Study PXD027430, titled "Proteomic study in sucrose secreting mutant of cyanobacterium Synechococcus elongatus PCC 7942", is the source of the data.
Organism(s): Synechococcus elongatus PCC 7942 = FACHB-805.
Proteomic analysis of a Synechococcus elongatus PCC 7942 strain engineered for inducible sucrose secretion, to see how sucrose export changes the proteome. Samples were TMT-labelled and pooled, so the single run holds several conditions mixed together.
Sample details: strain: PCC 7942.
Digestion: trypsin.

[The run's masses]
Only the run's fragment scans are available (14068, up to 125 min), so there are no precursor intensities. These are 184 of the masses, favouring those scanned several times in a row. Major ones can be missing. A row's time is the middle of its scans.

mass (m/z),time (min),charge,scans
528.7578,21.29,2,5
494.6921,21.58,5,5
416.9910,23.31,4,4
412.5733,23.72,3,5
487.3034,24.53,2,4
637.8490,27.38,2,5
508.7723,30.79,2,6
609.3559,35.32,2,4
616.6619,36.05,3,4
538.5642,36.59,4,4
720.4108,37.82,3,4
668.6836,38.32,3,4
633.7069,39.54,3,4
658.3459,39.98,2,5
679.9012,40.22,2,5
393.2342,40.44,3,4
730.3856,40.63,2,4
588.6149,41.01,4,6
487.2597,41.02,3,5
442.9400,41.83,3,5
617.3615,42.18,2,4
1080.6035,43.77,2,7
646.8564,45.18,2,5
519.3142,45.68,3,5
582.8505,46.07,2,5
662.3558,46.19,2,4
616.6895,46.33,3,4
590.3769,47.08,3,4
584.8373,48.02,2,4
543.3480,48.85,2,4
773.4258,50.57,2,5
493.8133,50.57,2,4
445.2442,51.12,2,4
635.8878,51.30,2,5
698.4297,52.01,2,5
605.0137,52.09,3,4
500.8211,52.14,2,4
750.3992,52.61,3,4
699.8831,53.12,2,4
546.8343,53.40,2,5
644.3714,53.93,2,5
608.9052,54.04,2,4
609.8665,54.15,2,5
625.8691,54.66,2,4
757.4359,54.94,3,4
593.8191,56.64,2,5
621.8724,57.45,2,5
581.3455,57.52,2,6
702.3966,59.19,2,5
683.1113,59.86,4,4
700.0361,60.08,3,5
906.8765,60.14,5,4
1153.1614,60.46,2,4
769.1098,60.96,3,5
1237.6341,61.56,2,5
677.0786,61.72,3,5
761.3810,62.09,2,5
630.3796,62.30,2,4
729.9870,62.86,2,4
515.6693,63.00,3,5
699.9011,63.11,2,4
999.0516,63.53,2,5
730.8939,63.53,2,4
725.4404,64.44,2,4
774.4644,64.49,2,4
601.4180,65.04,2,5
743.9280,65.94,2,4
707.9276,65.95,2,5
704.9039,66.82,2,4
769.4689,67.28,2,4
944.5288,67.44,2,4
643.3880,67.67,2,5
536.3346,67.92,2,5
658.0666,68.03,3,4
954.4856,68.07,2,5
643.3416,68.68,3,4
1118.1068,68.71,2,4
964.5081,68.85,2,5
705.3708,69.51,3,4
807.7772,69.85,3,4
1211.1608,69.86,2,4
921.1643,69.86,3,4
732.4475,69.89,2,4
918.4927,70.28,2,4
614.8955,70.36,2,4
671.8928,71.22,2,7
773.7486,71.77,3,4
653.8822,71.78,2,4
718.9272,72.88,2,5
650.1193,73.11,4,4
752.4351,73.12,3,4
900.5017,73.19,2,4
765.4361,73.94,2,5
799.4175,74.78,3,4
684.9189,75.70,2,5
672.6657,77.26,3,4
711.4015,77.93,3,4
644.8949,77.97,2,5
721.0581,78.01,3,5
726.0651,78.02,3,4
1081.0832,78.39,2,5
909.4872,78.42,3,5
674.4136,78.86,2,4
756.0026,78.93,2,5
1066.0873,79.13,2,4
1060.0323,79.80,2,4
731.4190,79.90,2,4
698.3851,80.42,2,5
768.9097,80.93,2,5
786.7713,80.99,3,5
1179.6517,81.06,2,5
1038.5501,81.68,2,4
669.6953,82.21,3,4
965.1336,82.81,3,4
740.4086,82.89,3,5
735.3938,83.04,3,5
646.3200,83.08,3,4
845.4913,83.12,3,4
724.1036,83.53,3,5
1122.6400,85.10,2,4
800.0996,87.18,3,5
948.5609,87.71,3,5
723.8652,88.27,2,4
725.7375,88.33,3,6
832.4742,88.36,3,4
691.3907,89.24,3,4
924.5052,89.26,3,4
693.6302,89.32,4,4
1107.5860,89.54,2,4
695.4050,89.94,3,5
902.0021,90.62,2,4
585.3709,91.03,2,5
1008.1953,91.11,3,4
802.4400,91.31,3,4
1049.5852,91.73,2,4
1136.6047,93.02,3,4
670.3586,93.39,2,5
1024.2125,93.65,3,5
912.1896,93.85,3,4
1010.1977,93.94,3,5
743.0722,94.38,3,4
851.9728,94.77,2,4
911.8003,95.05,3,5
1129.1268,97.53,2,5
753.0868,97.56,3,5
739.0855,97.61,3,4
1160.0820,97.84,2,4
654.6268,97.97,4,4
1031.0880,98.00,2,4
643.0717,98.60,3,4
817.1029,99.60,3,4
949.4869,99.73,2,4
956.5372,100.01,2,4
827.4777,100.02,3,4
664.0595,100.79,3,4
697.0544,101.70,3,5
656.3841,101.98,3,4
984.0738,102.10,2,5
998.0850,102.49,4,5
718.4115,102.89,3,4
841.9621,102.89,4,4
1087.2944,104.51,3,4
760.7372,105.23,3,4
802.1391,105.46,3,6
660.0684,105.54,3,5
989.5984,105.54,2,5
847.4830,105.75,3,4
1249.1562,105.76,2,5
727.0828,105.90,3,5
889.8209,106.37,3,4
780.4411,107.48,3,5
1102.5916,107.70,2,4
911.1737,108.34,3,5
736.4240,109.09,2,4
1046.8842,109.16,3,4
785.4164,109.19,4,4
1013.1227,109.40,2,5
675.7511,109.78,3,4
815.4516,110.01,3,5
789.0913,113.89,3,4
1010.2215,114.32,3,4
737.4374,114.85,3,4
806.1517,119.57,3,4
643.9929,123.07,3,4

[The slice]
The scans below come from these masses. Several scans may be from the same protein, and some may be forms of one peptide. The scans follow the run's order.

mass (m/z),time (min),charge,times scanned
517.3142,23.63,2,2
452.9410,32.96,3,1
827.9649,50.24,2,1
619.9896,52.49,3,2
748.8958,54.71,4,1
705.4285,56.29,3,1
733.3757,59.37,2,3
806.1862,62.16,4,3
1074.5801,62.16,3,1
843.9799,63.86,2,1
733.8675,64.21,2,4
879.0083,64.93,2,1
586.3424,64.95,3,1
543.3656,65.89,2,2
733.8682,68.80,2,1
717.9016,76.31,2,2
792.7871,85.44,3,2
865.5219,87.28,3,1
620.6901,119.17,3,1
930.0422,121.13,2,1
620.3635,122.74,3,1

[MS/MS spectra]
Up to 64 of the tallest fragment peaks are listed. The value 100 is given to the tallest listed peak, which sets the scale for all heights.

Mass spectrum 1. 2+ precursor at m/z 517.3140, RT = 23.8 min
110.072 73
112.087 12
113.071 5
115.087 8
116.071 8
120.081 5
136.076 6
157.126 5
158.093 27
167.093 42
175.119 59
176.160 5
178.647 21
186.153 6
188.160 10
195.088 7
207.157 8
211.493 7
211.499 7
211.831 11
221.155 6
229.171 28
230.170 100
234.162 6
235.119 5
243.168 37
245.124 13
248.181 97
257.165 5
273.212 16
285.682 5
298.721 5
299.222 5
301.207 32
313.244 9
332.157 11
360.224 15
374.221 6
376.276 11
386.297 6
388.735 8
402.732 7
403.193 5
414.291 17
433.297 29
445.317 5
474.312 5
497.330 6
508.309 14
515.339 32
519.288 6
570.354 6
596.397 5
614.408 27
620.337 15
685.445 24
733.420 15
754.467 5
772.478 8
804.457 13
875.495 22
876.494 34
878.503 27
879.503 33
Call: [+229.1629]-AITVASSR 99%
Fragment assignments: 112.087 = imm. R-NH3, 158.093 = y1-NH3, 175.119 = y1, 230.170 = whole tag, 245.124 = y2-NH3, 273.212 = a1, 301.207 = b1, 332.157 = y3-NH3, 386.297 = a2, 403.193 = y4-NH3, 414.291 = b2, 497.330 = b3-H2O, 508.309 = precursor-H2O^2, 515.339 = b3, 519.288 = y5, 596.397 = b4-H2O, 614.408 = b4, 620.337 = y6, 685.445 = b5, 733.420 = y7, 754.467 = b6-H2O, 772.478 = b6

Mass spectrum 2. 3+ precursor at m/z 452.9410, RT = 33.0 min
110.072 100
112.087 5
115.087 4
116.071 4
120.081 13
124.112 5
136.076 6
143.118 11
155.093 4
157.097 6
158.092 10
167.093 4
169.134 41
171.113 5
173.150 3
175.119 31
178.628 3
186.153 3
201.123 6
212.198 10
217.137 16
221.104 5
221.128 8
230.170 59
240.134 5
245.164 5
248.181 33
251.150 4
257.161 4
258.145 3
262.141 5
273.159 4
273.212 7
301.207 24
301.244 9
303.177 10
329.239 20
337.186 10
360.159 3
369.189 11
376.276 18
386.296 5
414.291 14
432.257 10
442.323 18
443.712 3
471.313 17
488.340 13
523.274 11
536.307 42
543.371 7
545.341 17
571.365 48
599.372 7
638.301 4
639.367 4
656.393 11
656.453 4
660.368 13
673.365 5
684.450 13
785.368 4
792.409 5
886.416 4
Call: [+229.1629]-VIELHC[+57.0215]K[+229.1629] 99%
Fragment assignments: 110.072 = imm. H, 230.170 = whole tag, 301.244 = a1, 329.239 = b1, 337.186 = y3^2, 376.276 = y1, 442.323 = b2, 536.307 = y2, 543.371 = a3, 571.365 = b3, 656.453 = a4, 673.365 = y3, 684.450 = b4

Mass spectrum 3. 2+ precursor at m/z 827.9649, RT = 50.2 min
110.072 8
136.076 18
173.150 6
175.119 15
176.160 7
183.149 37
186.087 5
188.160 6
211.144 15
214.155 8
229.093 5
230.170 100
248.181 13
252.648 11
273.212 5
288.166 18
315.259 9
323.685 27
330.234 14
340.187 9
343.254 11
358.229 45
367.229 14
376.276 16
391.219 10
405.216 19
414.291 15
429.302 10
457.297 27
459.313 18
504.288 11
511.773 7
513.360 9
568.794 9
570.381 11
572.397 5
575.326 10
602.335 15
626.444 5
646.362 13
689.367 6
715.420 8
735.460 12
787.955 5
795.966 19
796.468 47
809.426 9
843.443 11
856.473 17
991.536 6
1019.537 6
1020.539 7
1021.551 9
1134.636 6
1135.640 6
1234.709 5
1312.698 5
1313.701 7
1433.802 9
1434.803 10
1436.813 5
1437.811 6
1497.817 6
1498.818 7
Call: [+229.1629]-QVLGNDYIM[+15.9949]K[+229.1629] 99%
Fragment assignments: 136.076 = imm. Y, 230.170 = whole tag, 330.234 = a1, 358.229 = b1, 376.276 = y1, 429.302 = a2, 457.297 = b2, 459.313 = y2-CH4SO, 570.381 = b3, 572.397 = y3-CH4SO, 735.460 = y4-CH4SO, 795.966 = precursor-CH4SO^2, 856.473 = b6, 991.536 = a7, 1019.537 = b7, 1020.539 = b7 M+1, 1021.551 = y7-CH4SO, 1134.636 = y8-CH4SO, 1135.640 = y8-CH4SO M+1

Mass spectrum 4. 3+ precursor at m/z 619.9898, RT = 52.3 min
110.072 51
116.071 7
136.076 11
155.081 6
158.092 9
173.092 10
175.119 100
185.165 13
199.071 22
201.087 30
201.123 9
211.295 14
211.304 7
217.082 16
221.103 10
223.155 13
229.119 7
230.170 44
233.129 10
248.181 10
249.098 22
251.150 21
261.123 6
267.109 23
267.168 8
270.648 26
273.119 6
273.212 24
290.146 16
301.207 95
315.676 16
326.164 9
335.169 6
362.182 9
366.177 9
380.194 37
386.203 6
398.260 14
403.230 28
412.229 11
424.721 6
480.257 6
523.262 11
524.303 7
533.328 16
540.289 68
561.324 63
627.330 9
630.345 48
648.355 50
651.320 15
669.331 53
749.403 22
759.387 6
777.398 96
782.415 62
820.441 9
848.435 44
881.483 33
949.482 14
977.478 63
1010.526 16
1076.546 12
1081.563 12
Call: [+229.1629]-APYSEAEVIEHLDR 99%
Fragment assignments: 110.072 = imm. H, 136.076 = imm. Y, 158.092 = y1-NH3, 173.092 = int EA-CO, 175.119 = y1, 199.071 = int SE-H2O, 201.087 = int EA, 201.123 = int EV-CO, 217.082 = int SE, 223.155 = int HL-CO, 229.119 = int EV, 230.170 = whole tag, 233.129 = int PY-CO, 249.098 = int EH-H2O, 251.150 = int HL, 261.123 = int PY, 267.109 = int EH, 270.648 = y4^2, 273.119 = y2-NH3, 273.212 = a1, 290.146 = y2, 301.207 = b1, 326.164 = y5-H2O^2, 335.169 = y5^2, 362.182 = int IEH-H2O, 366.177 = int HLD, 380.194 = int IEH, 386.203 = y3-NH3, 398.260 = b2, 403.230 = y3, 523.262 = y4-NH3, 533.328 = a3, 540.289 = y4, 561.324 = b3, 630.345 = b4-H2O, 648.355 = b4, 651.320 = y5-H2O, 669.331 = y5, 749.403 = a5, 759.387 = b5-H2O, 777.398 = b5, 782.415 = y6, 820.441 = a6, 848.435 = b6, 881.483 = y7, 949.482 = a7, 977.478 = b7, 1010.526 = y8, 1076.546 = b8, 1081.563 = y9

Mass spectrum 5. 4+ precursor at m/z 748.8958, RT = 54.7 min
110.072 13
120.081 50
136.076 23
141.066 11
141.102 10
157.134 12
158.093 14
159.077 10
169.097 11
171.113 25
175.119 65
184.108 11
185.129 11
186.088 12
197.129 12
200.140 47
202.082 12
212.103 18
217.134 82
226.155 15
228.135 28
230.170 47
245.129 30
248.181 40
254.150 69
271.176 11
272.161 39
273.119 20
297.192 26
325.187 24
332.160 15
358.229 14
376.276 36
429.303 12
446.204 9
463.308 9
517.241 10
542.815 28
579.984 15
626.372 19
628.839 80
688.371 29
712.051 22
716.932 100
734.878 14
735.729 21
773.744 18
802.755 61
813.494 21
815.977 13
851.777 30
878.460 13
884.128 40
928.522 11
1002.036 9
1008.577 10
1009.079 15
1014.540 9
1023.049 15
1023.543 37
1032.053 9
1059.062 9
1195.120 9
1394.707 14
Call: LGTAPFSNAAPVELRPDGDRDQVQAVIR 99%
Fragment assignments: 120.081 = imm. F, 141.066 = int GT-H2O, 141.102 = int AP-CO, 158.093 = y1-NH3, 159.077 = int GT, 169.097 = int AP, 171.113 = b2, 175.119 = y1, 186.088 = int NA, 197.129 = int PV, 200.140 = int QV-CO, 202.082 = int SN, 217.134 = int PF-CO, 228.135 = int QV, 245.129 = int PF, 254.150 = b3-H2O, 271.176 = y2-NH3, 272.161 = b3, 273.119 = int SNA, 325.187 = b4-H2O, 332.160 = int PFS, 446.204 = int PFSN, 517.241 = int PFSNA, 542.815 = y9^2, 579.984 = y15^3, 628.839 = y11^2, 688.371 = y18^3, 712.051 = y19^3, 734.878 = y13^2, 735.729 = y20^3, 773.744 = y21^3, 802.755 = y22^3, 813.494 = y7, 851.777 = y23^3, 884.128 = y24^3, 928.522 = y8, 1023.049 = y18-H2O^2, 1023.543 = y18-NH3^2, 1032.053 = y18^2, 1059.062 = y19-NH3^2

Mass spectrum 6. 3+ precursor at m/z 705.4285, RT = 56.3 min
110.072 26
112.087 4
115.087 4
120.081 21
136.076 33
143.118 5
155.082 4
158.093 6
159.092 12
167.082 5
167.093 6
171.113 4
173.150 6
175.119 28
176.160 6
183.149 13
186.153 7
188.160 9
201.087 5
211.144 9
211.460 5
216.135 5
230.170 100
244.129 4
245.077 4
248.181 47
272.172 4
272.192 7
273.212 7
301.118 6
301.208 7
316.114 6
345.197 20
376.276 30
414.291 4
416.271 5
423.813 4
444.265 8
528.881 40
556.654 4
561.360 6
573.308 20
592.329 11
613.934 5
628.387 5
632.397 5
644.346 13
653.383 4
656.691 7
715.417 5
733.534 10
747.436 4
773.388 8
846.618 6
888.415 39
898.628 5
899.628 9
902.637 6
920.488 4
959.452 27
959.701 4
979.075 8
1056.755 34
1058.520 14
Call: [+229.1629]-DVEAEDAVPLIK[+229.1629]K[+229.1629] 99%
Fragment assignments: 230.170 = whole tag, 316.114 = int AED, 345.197 = b1, 376.276 = y1, 416.271 = a2, 423.813 = y3^2, 444.265 = b2, 528.881 = y5^2, 573.308 = b3, 613.934 = y7^2, 644.346 = b4, 733.534 = y2, 773.388 = b5, 846.618 = y3, 888.415 = b6, 959.452 = b7, 959.701 = y4, 1056.755 = y5, 1058.520 = b8

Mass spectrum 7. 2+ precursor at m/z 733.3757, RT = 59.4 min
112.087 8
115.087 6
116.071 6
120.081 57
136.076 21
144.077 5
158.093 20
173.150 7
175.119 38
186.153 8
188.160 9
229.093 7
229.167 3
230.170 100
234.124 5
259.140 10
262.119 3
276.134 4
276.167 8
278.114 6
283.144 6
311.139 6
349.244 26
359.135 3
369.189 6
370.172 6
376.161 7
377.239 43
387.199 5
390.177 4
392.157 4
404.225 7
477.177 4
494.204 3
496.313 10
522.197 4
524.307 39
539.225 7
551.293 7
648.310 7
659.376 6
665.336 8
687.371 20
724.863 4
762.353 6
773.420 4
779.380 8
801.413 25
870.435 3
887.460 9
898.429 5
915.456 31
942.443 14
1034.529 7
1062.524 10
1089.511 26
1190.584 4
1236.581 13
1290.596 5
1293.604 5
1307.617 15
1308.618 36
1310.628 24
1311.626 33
Call: [+229.1629]-FFYNNFQTR 99%
Fragment assignments: 112.087 = imm. R-NH3, 120.081 = imm. F, 136.076 = imm. Y, 158.093 = y1-NH3, 175.119 = y1, 229.093 = int NN, 230.170 = whole tag, 234.124 = int NF-CO, 259.140 = y2-NH3, 262.119 = int NF, 276.134 = int FQ, 276.167 = y2, 278.114 = int YN, 283.144 = int FY-CO, 311.139 = int FY, 349.244 = a1, 376.161 = int NNF, 377.239 = b1, 387.199 = y3-NH3, 390.177 = int NFQ, 392.157 = int YNN, 404.225 = y3, 496.313 = a2, 524.307 = b2, 539.225 = int FYNN, 551.293 = y4, 648.310 = y5-NH3, 659.376 = a3, 665.336 = y5, 687.371 = b3, 724.863 = precursor-NH3^2, 762.353 = y6-NH3, 773.420 = a4, 779.380 = y6, 801.413 = b4, 887.460 = a5, 898.429 = b5-NH3, 915.456 = b5, 942.443 = y7, 1034.529 = a6, 1062.524 = b6, 1089.511 = y8, 1190.584 = b7

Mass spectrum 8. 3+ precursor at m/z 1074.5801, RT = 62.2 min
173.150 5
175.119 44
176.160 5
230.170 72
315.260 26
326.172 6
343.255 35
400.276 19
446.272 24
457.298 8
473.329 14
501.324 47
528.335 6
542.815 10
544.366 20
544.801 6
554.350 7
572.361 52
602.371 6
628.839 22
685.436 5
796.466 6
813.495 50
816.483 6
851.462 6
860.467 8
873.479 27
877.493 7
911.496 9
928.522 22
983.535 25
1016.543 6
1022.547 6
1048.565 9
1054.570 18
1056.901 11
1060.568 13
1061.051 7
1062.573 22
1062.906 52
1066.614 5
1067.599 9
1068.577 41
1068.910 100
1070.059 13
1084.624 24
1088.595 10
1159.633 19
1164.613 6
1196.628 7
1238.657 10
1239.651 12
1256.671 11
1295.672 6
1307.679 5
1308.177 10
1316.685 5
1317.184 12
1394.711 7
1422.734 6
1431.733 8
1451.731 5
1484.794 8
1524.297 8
Relative to scan 5, the neutral mass is about 229.16 Da heavier. The peaks in common include scan 5's y1, y7, y8, y9^2 and y11^2. Shifted by that mass: scan 5's b2 to 400.276, b3 to 501.324.
Call: [+229.1629]-LGTAPFSNAAPVELRPDGDRDQVQAVIR 99%
Fragment assignments: 175.119 = y1, 230.170 = whole tag, 315.260 = a1, 326.172 = int PVE, 343.255 = b1, 400.276 = b2, 473.329 = a3, 501.324 = b3, 542.815 = y9^2, 544.366 = a4, 554.350 = b4-H2O, 572.361 = b4, 628.839 = y11^2, 685.436 = y6, 796.466 = y7-NH3, 813.495 = y7, 816.483 = b6, 860.467 = y15-H2O^2, 877.493 = b15^2, 911.496 = y8-NH3, 928.522 = y8, 983.535 = b17^2, 1061.051 = b19-NH3^2, 1066.614 = y9-H2O, 1067.599 = y9-NH3, 1068.577 = precursor-H2O^3, 1068.910 = precursor-NH3^3, 1084.624 = y9, 1088.595 = b9, 1159.633 = b10, 1239.651 = b11-NH3, 1316.685 = y24-H2O^2, 1317.184 = y24-NH3^2, 1431.733 = y27-NH3^2, 1451.731 = y13-NH3, 1484.794 = b13, 1524.297 = b27^2

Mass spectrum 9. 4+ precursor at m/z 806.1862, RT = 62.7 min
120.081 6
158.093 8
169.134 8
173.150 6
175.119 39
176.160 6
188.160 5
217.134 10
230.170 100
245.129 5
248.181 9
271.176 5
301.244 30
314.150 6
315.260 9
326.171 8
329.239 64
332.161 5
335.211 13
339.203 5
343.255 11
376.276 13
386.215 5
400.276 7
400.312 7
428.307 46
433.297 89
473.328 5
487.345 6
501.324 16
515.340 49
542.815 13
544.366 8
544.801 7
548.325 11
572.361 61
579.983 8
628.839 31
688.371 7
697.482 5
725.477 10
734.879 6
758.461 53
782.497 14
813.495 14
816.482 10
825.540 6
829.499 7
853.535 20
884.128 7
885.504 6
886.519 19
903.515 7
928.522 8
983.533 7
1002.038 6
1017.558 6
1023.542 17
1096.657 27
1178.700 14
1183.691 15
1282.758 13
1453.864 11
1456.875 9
Same neutral mass as scan 8, at another charge. Shared peaks include that scan's b4, b6, b17^2, y1, y7, y8, y9^2 and y11^2.
Call: [+229.1629]-LGTAPFSNAAPVELRPDGDRDQVQAVIR 99%
Fragment assignments: 120.081 = imm. F, 158.093 = y1-NH3, 175.119 = y1, 230.170 = whole tag, 271.176 = y2-NH3, 314.150 = int PFS-H2O, 315.260 = a1, 326.171 = int PVE, 332.161 = int PFS, 339.203 = int AAPV, 343.255 = b1, 400.276 = b2, 473.328 = a3, 501.324 = b3, 542.815 = y9^2, 544.366 = a4, 572.361 = b4, 579.983 = y15^3, 628.839 = y11^2, 688.371 = y18^3, 734.879 = y13^2, 813.495 = y7, 816.482 = b6, 884.128 = y24^3, 885.504 = b7-H2O, 903.515 = b7, 928.522 = y8, 983.533 = b17^2, 1017.558 = b8, 1023.542 = y18-NH3^2
Probably co-isolated: [+229.1629]-VVSPLGAPLDGK[+229.1629] (2+, m/z 806.00): 376.276 = y1, 428.307 = b2, 433.297 = y2, 515.340 = b3, 548.325 = y3, 725.477 = b5, 758.461 = y5, 782.497 = b6, 829.499 = y6, 853.535 = b7, 886.519 = y7, 1096.657 = y9, 1178.700 = b10, 1183.691 = y10, 1282.758 = y11

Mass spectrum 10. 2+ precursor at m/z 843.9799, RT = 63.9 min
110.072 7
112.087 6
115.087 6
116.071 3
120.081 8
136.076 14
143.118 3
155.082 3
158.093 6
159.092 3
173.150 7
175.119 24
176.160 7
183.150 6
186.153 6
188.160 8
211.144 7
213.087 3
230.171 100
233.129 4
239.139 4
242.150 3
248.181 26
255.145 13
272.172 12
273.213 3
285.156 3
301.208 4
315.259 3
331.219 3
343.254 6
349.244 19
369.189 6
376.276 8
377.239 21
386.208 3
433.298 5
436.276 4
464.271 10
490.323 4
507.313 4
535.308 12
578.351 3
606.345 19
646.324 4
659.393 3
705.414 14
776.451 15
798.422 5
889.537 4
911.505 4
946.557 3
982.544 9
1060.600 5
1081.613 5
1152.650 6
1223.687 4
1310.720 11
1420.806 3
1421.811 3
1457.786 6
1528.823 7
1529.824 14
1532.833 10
Call: [+229.1629]-FSAAVALGNLQNPR 99%
Fragment assignments: 112.087 = imm. R-NH3, 120.081 = imm. F, 158.093 = y1-NH3, 175.119 = y1, 230.171 = whole tag, 242.150 = int LQ, 255.145 = y2-NH3, 272.172 = y2, 285.156 = int LGN, 349.244 = a1, 369.189 = y3-NH3, 377.239 = b1, 436.276 = a2, 464.271 = b2, 507.313 = a3, 535.308 = b3, 578.351 = a4, 606.345 = b4, 705.414 = b5, 776.451 = b6, 798.422 = y7, 889.537 = b7, 911.505 = y8, 946.557 = b8, 982.544 = y9, 1060.600 = b9, 1081.613 = y10, 1152.650 = y11, 1223.687 = y12, 1310.720 = y13

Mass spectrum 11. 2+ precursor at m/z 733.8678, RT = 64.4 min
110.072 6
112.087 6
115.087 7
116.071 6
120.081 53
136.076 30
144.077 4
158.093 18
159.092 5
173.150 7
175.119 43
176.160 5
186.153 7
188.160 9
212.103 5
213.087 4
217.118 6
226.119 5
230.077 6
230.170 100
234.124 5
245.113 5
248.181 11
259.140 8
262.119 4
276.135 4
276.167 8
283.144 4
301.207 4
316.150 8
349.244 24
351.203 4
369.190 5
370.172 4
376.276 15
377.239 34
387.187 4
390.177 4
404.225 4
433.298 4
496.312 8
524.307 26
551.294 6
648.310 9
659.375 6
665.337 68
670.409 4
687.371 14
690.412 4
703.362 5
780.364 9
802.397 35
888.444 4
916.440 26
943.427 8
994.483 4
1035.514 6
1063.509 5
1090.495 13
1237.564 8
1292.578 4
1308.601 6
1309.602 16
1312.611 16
Against scan 7, the neutral mass is about 0.98 Da heavier. Shared peaks include scan 7's b1, b2, b3, y1, y2, y3, y4 and y5. Shifted by that mass: that scan's b4 to 802.397, b5 to 916.440, b6 to 1063.509, y6 to 780.364, y7 to 943.427.
Call: [+229.1629]-FFYN[+0.9840]NFQTR 99%
Fragment assignments: 112.087 = imm. R-NH3, 120.081 = imm. F, 136.076 = imm. Y, 158.093 = y1-NH3, 175.119 = y1, 230.077 = int N[+0.9840]N, 230.170 = whole tag, 234.124 = int NF-CO, 259.140 = y2-NH3, 262.119 = int NF, 276.135 = int FQ, 276.167 = y2, 349.244 = a1, 377.239 = b1, 390.177 = int NFQ, 404.225 = y3, 496.312 = a2, 524.307 = b2, 551.294 = y4, 648.310 = y5-NH3, 659.375 = a3, 665.337 = y5, 687.371 = b3, 780.364 = y6, 802.397 = b4, 888.444 = a5, 916.440 = b5, 943.427 = y7, 1035.514 = a6, 1063.509 = b6, 1090.495 = y8

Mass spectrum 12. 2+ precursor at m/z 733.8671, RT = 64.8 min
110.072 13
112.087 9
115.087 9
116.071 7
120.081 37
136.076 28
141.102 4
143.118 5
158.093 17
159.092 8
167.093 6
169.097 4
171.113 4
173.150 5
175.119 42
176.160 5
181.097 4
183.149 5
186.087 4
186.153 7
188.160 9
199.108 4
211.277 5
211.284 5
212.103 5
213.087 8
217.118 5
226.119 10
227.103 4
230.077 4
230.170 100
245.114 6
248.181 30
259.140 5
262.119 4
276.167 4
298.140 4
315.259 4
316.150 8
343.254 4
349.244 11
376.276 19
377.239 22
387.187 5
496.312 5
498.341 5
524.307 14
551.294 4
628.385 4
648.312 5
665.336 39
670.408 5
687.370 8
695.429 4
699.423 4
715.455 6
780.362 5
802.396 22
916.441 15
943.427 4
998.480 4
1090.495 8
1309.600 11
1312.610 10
Same precursor as scan 11 and at about the same time. The peaks in common include that scan's b5, y1, y2, y4, y5, y6, y7 and y8.
Call: [+229.1629]-FFYN[+0.9840]NFQTR 99%
Fragment assignments: 112.087 = imm. R-NH3, 120.081 = imm. F, 136.076 = imm. Y, 158.093 = y1-NH3, 175.119 = y1, 230.077 = int N[+0.9840]N, 230.170 = whole tag, 259.140 = y2-NH3, 262.119 = int NF, 276.167 = y2, 349.244 = a1, 377.239 = b1, 496.312 = a2, 524.307 = b2, 551.294 = y4, 648.312 = y5-NH3, 665.336 = y5, 687.370 = b3, 780.362 = y6, 802.396 = b4, 916.441 = b5, 943.427 = y7, 1090.495 = y8

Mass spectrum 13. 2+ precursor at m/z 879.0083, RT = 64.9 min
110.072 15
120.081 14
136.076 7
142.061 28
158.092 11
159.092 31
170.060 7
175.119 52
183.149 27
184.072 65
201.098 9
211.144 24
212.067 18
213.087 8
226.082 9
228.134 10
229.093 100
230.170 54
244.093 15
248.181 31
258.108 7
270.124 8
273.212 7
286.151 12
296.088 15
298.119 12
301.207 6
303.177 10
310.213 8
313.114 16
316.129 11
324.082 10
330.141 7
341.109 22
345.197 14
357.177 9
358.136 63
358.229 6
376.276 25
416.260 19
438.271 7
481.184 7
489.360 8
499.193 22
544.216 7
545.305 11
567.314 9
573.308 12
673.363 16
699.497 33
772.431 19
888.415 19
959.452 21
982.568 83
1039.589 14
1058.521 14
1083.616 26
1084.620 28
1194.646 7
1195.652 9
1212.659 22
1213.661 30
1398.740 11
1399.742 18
Against scan 6, this peptide measures about 357.26 Da lighter. Shared peaks include that scan's b1, b3, b6, b7, b8 and y1. Shifted by that mass: that scan's y3 to 489.360 (y2 here), y5 to 699.497 (y4 here).
Call: [+229.1629]-DVEAEDAVPLIK[+229.1629] 90%
Fragment assignments: 230.170 = whole tag, 345.197 = b1, 376.276 = y1, 489.360 = y2, 573.308 = b3, 699.497 = y4, 888.415 = b6, 959.452 = b7, 1058.521 = b8

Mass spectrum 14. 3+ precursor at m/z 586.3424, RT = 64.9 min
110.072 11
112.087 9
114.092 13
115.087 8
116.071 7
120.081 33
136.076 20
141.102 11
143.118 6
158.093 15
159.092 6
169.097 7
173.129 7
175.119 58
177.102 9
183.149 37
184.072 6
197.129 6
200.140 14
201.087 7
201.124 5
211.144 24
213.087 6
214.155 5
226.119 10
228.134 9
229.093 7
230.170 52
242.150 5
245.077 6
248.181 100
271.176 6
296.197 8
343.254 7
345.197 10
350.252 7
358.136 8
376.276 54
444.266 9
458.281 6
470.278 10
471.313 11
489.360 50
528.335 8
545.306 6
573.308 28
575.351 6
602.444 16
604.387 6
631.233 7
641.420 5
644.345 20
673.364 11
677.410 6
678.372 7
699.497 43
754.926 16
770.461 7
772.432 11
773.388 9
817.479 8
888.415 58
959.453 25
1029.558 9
Same neutral mass as scan 13, at another charge and at about the same time. The peaks in common include that scan's b1, b3, b6, b7, y1, y2 and y4.
Call: [+229.1629]-DVEAEDAVPLIK[+229.1629] 99%
Fragment assignments: 230.170 = whole tag, 345.197 = b1, 350.252 = y4^2, 376.276 = y1, 444.266 = b2, 489.360 = y2, 573.308 = b3, 602.444 = y3, 644.345 = b4, 699.497 = y4, 773.388 = b5, 888.415 = b6, 959.453 = b7

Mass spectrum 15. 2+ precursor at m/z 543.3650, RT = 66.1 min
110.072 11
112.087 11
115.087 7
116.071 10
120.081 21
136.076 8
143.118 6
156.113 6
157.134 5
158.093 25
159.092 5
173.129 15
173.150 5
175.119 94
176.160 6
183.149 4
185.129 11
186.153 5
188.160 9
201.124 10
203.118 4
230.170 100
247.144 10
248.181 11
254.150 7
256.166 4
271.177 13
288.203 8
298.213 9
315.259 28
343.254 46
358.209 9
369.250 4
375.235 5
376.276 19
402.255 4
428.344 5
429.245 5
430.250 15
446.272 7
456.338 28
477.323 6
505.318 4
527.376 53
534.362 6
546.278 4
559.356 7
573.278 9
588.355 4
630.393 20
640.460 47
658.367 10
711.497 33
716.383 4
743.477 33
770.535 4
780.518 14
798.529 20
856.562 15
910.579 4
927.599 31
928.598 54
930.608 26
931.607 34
Call: [+229.1629]-LIALASLR 99%
Fragment assignments: 112.087 = imm. R-NH3, 157.134 = int IA-CO, 158.093 = y1-NH3, 173.129 = int SL-CO, 175.119 = y1, 185.129 = int IA, 201.124 = int SL, 230.170 = whole tag, 256.166 = int ALA, 271.177 = y2-NH3, 288.203 = y2, 298.213 = int IAL, 315.259 = a1, 343.254 = b1, 358.209 = y3-NH3, 369.250 = int IALA, 375.235 = y3, 428.344 = a2, 429.245 = y4-NH3, 446.272 = y4, 456.338 = b2, 527.376 = b3, 534.362 = precursor-H2O^2, 559.356 = y5, 630.393 = y6, 640.460 = b4, 711.497 = b5, 743.477 = y7, 770.535 = a6, 780.518 = b6-H2O, 798.529 = b6

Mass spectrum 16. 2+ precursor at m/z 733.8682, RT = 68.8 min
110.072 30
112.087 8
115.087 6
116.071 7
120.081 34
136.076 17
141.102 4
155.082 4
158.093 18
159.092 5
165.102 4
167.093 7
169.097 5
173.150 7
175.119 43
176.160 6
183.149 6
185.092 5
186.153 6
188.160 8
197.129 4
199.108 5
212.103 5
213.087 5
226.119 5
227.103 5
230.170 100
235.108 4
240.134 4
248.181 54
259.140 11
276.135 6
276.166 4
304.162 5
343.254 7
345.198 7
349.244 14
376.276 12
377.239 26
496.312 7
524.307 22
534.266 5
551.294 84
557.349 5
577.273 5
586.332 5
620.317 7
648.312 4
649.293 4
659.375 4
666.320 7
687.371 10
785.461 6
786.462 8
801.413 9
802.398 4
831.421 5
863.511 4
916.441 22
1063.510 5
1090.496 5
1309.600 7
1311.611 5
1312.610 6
The same precursor as scan 11, but 4 min later. A modification may sit on another residue here, which would move the fragments between the two sites. The peaks in common include scan 11's b2, b3, b5, b6, y1, y2, y4 and y8.
Call: [+229.1629]-FFYNN[+0.9840]FQTR 99%
Fragment assignments: 112.087 = imm. R-NH3, 120.081 = imm. F, 136.076 = imm. Y, 158.093 = y1-NH3, 175.119 = y1, 230.170 = whole tag, 259.140 = y2-NH3, 276.135 = int FQ, 276.166 = y2, 349.244 = a1, 377.239 = b1, 496.312 = a2, 524.307 = b2, 534.266 = y4-NH3, 551.294 = y4, 648.312 = y5-H2O, 649.293 = y5-NH3, 659.375 = a3, 666.320 = y5, 687.371 = b3, 801.413 = b4, 916.441 = b5, 1063.510 = b6, 1090.496 = y8

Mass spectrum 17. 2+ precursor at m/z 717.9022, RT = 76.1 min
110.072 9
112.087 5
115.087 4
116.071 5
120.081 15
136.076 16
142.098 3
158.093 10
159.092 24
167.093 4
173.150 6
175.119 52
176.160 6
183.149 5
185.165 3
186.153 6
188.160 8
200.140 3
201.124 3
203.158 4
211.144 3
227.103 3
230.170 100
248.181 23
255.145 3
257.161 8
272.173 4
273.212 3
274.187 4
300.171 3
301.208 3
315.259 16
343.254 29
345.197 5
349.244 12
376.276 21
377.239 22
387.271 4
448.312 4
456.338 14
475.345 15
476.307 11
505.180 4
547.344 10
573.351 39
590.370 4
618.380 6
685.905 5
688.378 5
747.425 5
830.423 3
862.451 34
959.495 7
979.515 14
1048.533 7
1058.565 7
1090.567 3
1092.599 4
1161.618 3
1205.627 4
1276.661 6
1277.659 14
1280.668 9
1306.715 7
Call: [+229.1629]-FVAAEDWLVR 99%
Fragment assignments: 112.087 = imm. R-NH3, 120.081 = imm. F, 158.093 = y1-NH3, 159.092 = imm. W, 175.119 = y1, 230.170 = whole tag, 257.161 = y2-NH3, 274.187 = y2, 300.171 = int WL, 349.244 = a1, 377.239 = b1, 387.271 = y3, 448.312 = a2, 476.307 = b2, 547.344 = b3, 573.351 = y4, 618.380 = b4, 688.378 = y5, 747.425 = b5, 862.451 = b6, 959.495 = y8, 1048.533 = b7, 1058.565 = y9, 1161.618 = b8

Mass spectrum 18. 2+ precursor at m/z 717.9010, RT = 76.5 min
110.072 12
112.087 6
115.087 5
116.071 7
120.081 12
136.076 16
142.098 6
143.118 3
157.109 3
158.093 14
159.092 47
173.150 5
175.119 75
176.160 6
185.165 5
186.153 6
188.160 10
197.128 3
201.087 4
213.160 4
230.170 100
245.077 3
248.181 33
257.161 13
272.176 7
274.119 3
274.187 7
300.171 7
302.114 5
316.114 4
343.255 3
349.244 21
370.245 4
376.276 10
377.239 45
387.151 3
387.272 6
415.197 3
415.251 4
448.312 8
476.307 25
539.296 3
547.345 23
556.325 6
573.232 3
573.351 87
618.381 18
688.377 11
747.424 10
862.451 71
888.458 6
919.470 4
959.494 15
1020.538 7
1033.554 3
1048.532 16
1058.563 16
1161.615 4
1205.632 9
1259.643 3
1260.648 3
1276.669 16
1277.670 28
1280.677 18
Same precursor as scan 17 and at about the same time. Shared peaks include scan 17's b8, y1, y2, y3, y4, y5, y8 and y9.
Call: [+229.1629]-FVAAEDWLVR 99%
Fragment assignments: 112.087 = imm. R-NH3, 120.081 = imm. F, 157.109 = y1-H2O, 158.093 = y1-NH3, 159.092 = imm. W, 175.119 = y1, 185.165 = int LV-CO, 201.087 = int AE, 213.160 = int LV, 230.170 = whole tag, 245.077 = int ED, 257.161 = y2-NH3, 272.176 = int WL-CO, 274.119 = int DW-CO, 274.187 = y2, 300.171 = int WL, 302.114 = int DW, 316.114 = int AED, 349.244 = a1, 370.245 = y3-NH3, 377.239 = b1, 387.151 = int AAED, 387.272 = y3, 415.197 = int DWL, 448.312 = a2, 476.307 = b2, 547.345 = b3, 556.325 = y4-NH3, 573.351 = y4, 618.381 = b4, 688.377 = y5, 747.424 = b5, 862.451 = b6, 888.458 = y7, 959.494 = y8, 1020.538 = a7, 1048.532 = b7, 1058.563 = y9, 1161.615 = b8

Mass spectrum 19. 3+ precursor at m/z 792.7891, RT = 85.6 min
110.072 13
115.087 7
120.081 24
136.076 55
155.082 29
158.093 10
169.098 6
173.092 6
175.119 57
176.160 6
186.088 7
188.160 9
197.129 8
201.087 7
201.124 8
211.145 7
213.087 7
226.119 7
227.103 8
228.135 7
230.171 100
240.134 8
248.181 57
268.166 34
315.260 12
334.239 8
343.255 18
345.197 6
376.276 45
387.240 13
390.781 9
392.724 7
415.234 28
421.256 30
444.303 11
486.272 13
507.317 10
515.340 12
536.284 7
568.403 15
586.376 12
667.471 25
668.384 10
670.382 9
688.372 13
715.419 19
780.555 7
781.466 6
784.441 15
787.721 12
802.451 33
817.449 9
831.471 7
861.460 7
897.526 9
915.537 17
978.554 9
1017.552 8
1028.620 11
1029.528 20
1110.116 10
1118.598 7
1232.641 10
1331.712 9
Call: [+229.1629]-LTAAESLLVNGSISVRDFVR 99%
Fragment assignments: 120.081 = imm. F, 158.093 = y1-NH3, 175.119 = y1, 230.171 = whole tag, 315.260 = a1, 343.255 = b1, 421.256 = y3, 444.303 = b2, 515.340 = b3, 536.284 = y4, 586.376 = b4, 715.419 = b5, 784.441 = b6-H2O, 802.451 = b6, 831.471 = y15^2, 861.460 = y7-NH3, 897.526 = b7-H2O, 915.537 = b7, 978.554 = b17^2, 1017.552 = y19^2, 1028.620 = b8, 1118.598 = y10-NH3, 1232.641 = y11-NH3, 1331.712 = y12-NH3

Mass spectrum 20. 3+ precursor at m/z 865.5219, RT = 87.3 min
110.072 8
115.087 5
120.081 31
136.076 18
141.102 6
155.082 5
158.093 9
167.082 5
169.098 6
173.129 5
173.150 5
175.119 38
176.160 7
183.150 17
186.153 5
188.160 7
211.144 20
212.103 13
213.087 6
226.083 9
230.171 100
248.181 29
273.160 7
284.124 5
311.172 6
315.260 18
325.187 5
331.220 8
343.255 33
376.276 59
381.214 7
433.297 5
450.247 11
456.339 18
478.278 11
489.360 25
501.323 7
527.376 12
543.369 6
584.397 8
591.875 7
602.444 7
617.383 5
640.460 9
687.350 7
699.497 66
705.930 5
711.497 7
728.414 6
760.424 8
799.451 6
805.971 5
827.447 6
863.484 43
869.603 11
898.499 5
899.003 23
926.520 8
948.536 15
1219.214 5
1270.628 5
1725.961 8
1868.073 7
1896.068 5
Relative to scan 14, this peptide measures about 837.54 Da heavier. Shared peaks include scan 14's y1, y2, y3 and y4. Shifted by that mass: scan 14's b6 to 1725.961 (b14 here).
Call: [+229.1629]-LIALASLRDVEAEDAVPLIK[+229.1629] 99%
Fragment assignments: 183.150 = int PL-CO, 211.144 = int PL, 230.171 = whole tag, 315.260 = a1, 343.255 = b1, 376.276 = y1, 456.339 = b2, 489.360 = y2, 527.376 = b3, 591.875 = b9^2, 602.444 = y3, 640.460 = b4, 699.497 = y4, 705.930 = b11^2, 711.497 = b5, 805.971 = b13^2, 863.484 = b14^2, 869.603 = y6, 899.003 = b15^2, 948.536 = b16^2, 1725.961 = b14, 1868.073 = a16, 1896.068 = b16

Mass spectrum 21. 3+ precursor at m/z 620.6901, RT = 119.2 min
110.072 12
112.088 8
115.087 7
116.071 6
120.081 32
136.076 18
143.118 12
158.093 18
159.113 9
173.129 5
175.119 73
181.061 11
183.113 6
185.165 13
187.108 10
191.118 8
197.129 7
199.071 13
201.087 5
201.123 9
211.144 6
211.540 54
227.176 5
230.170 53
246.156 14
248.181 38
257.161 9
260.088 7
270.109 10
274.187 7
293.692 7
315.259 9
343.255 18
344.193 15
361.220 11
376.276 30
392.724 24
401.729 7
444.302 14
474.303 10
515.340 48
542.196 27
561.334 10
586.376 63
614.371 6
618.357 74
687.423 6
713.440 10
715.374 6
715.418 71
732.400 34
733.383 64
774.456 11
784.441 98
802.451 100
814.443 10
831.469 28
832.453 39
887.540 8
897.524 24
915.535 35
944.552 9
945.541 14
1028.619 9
Compared with scan 19, the neutral mass is about 516.30 Da lighter. Shared peaks include that scan's b2, b3, b4, b5, b6, b7, b8 and y1.
Call: [+229.1629]-LTAAESLLVN[+0.9840]GSISVR 98%
Fragment assignments: 112.088 = imm. R-NH3, 158.093 = y1-NH3, 159.113 = int SV-CO, 173.129 = int SL-CO, 175.119 = y1, 183.113 = int SL-H2O, 187.108 = int SV, 201.087 = int AE, 201.123 = int SL, 227.176 = int LL, 230.170 = whole tag, 257.161 = y2-NH3, 260.088 = int N[+0.9840]GS, 274.187 = y2, 315.259 = a1, 343.255 = b1, 344.193 = y3-NH3, 361.220 = y3, 444.302 = b2, 474.303 = y4, 515.340 = b3, 561.334 = y5, 586.376 = b4, 618.357 = y6, 687.423 = a5, 715.374 = y7-H2O, 715.418 = b5, 733.383 = y7, 774.456 = a6, 784.441 = b6-H2O, 802.451 = b6, 814.443 = y8-H2O, 832.453 = y8, 887.540 = a7, 897.524 = b7-H2O, 915.535 = b7, 945.541 = y9, 1028.619 = b8

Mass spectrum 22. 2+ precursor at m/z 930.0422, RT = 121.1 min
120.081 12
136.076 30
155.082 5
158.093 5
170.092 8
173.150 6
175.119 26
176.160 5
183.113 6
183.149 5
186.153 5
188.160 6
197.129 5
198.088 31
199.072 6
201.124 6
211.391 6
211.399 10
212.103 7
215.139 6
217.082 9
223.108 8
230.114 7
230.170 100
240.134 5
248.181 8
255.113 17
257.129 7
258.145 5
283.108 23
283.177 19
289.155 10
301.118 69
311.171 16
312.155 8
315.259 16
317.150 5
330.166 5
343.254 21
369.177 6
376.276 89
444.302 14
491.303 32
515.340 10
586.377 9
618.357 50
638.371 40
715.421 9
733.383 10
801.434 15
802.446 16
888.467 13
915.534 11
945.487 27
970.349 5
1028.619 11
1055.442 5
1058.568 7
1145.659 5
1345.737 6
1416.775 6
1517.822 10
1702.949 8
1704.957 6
Compared with scan 21, this peptide measures about 0.98 Da lighter. The peaks in common include scan 21's b3, b4, b5, b6, b7, b8, y1 and y6.
Call: [+229.1629]-LTAAESLLVNGSISVR 99%
Fragment assignments: 158.093 = y1-NH3, 175.119 = y1, 230.170 = whole tag, 240.134 = int GSI-H2O, 258.145 = int GSI, 312.155 = int ESL-H2O, 315.259 = a1, 330.166 = int ESL, 343.254 = b1, 444.302 = b2, 515.340 = b3, 586.377 = b4, 618.357 = y6, 715.421 = b5, 802.446 = b6, 915.534 = b7, 1028.619 = b8

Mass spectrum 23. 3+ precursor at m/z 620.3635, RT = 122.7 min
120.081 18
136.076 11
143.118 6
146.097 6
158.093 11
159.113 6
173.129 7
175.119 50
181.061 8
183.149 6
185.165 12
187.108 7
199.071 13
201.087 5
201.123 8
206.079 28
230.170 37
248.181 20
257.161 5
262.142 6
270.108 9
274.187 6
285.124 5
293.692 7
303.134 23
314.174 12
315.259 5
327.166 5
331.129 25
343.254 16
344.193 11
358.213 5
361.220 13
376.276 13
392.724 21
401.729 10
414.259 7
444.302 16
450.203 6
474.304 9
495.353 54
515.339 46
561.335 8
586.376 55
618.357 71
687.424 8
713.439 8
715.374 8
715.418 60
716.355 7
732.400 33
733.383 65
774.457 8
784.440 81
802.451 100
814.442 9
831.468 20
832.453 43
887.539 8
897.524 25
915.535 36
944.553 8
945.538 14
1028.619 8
Same neutral mass as scan 22, at another charge, but 2 min later. Recurring here: scan 22's b3, b4, b5, b6, b7, b8, y1 and y6.
Call: [+229.1629]-LTAAESLLVNGSISVR 99%
Fragment assignments: 158.093 = y1-NH3, 159.113 = int SV-CO, 173.129 = int SL-CO, 175.119 = y1, 187.108 = int SV, 201.087 = int AE, 201.123 = int SL, 230.170 = whole tag, 257.161 = y2-NH3, 274.187 = y2, 315.259 = a1, 343.254 = b1, 344.193 = y3-NH3, 361.220 = y3, 444.302 = b2, 474.304 = y4, 515.339 = b3, 561.335 = y5, 586.376 = b4, 618.357 = y6, 687.424 = a5, 715.374 = y7-NH3, 715.418 = b5, 732.400 = y7, 774.457 = a6, 784.440 = b6-H2O, 802.451 = b6, 814.442 = y8-NH3, 831.468 = y8, 887.539 = a7, 897.524 = b7-H2O, 915.535 = b7, 944.553 = y9, 1028.619 = b8

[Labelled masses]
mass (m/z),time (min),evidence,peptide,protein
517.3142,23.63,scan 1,[+229.1629]-AITVASSR,Phycobilisome rod linker polypeptide (Q31PD9)
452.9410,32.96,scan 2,[+229.1629]-VIELHC[+57.0215]K[+229.1629],Phycobilisome rod linker polypeptide (Q31PD9)
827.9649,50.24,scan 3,[+229.1629]-QVLGNDYIM[+15.9949]K[+229.1629],Phycobilisome rod linker polypeptide (Q31PD9)
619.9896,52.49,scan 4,[+229.1629]-APYSEAEVIEHLDR,Phycobilisome rod linker polypeptide (Q31PD9)
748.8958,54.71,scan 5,LGTAPFSNAAPVELRPDGDRDQVQAVIR,Phycobilisome rod linker polypeptide (Q31PD9)
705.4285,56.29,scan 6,[+229.1629]-DVEAEDAVPLIK[+229.1629]K[+229.1629],PBS lyase HEAT-like repeat (Q31MG8)
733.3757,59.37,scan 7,[+229.1629]-FFYNNFQTR,Phycobilisome rod linker polypeptide (Q31PD9)
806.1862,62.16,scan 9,[+229.1629]-LGTAPFSNAAPVELRPDGDRDQVQAVIR,Phycobilisome rod linker polypeptide (Q31PD9)
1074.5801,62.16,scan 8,[+229.1629]-LGTAPFSNAAPVELRPDGDRDQVQAVIR,Phycobilisome rod linker polypeptide (Q31PD9)
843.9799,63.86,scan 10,[+229.1629]-FSAAVALGNLQNPR,PBS lyase HEAT-like repeat (Q31MG8)
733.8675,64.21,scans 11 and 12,[+229.1629]-FFYN[+0.9840]NFQTR,Phycobilisome rod linker polypeptide (Q31PD9)
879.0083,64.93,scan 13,[+229.1629]-DVEAEDAVPLIK[+229.1629],PBS lyase HEAT-like repeat (Q31MG8)
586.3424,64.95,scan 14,[+229.1629]-DVEAEDAVPLIK[+229.1629],PBS lyase HEAT-like repeat (Q31MG8)
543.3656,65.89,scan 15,[+229.1629]-LIALASLR,PBS lyase HEAT-like repeat (Q31MG8)
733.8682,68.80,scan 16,[+229.1629]-FFYNN[+0.9840]FQTR,Phycobilisome rod linker polypeptide (Q31PD9)
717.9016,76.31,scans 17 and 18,[+229.1629]-FVAAEDWLVR,PBS lyase HEAT-like repeat (Q31MG8)
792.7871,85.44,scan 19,[+229.1629]-LTAAESLLVNGSISVRDFVR,Phycobilisome rod linker polypeptide (Q31PD9)
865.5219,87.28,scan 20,[+229.1629]-LIALASLRDVEAEDAVPLIK[+229.1629],PBS lyase HEAT-like repeat (Q31MG8)
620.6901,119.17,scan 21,[+229.1629]-LTAAESLLVN[+0.9840]GSISVR,Phycobilisome rod linker polypeptide (Q31PD9)
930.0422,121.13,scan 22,[+229.1629]-LTAAESLLVNGSISVR,Phycobilisome rod linker polypeptide (Q31PD9)
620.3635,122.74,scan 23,[+229.1629]-LTAAESLLVNGSISVR,Phycobilisome rod linker polypeptide (Q31PD9)

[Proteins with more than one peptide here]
- Scans 1, 2, 3, 4, 5, 7, 8, 9, 11, 12, 16, 19, 21, 22 and 23: 8 peptides of Phycobilisome rod linker polypeptide (Synpcc7942_1050, Q31PD9). These scans cover residues 2-37, 42-51, 55-74, 86-101 and 107-120 of its 289 residues.
- Scans 6, 10, 13, 14, 15, 17, 18 and 20: 6 peptides of PBS lyase HEAT-like repeat (Synpcc7942_1721, Q31MG8). These scans cover residues 22-42, 117-130 and 169-178 of its 234 residues.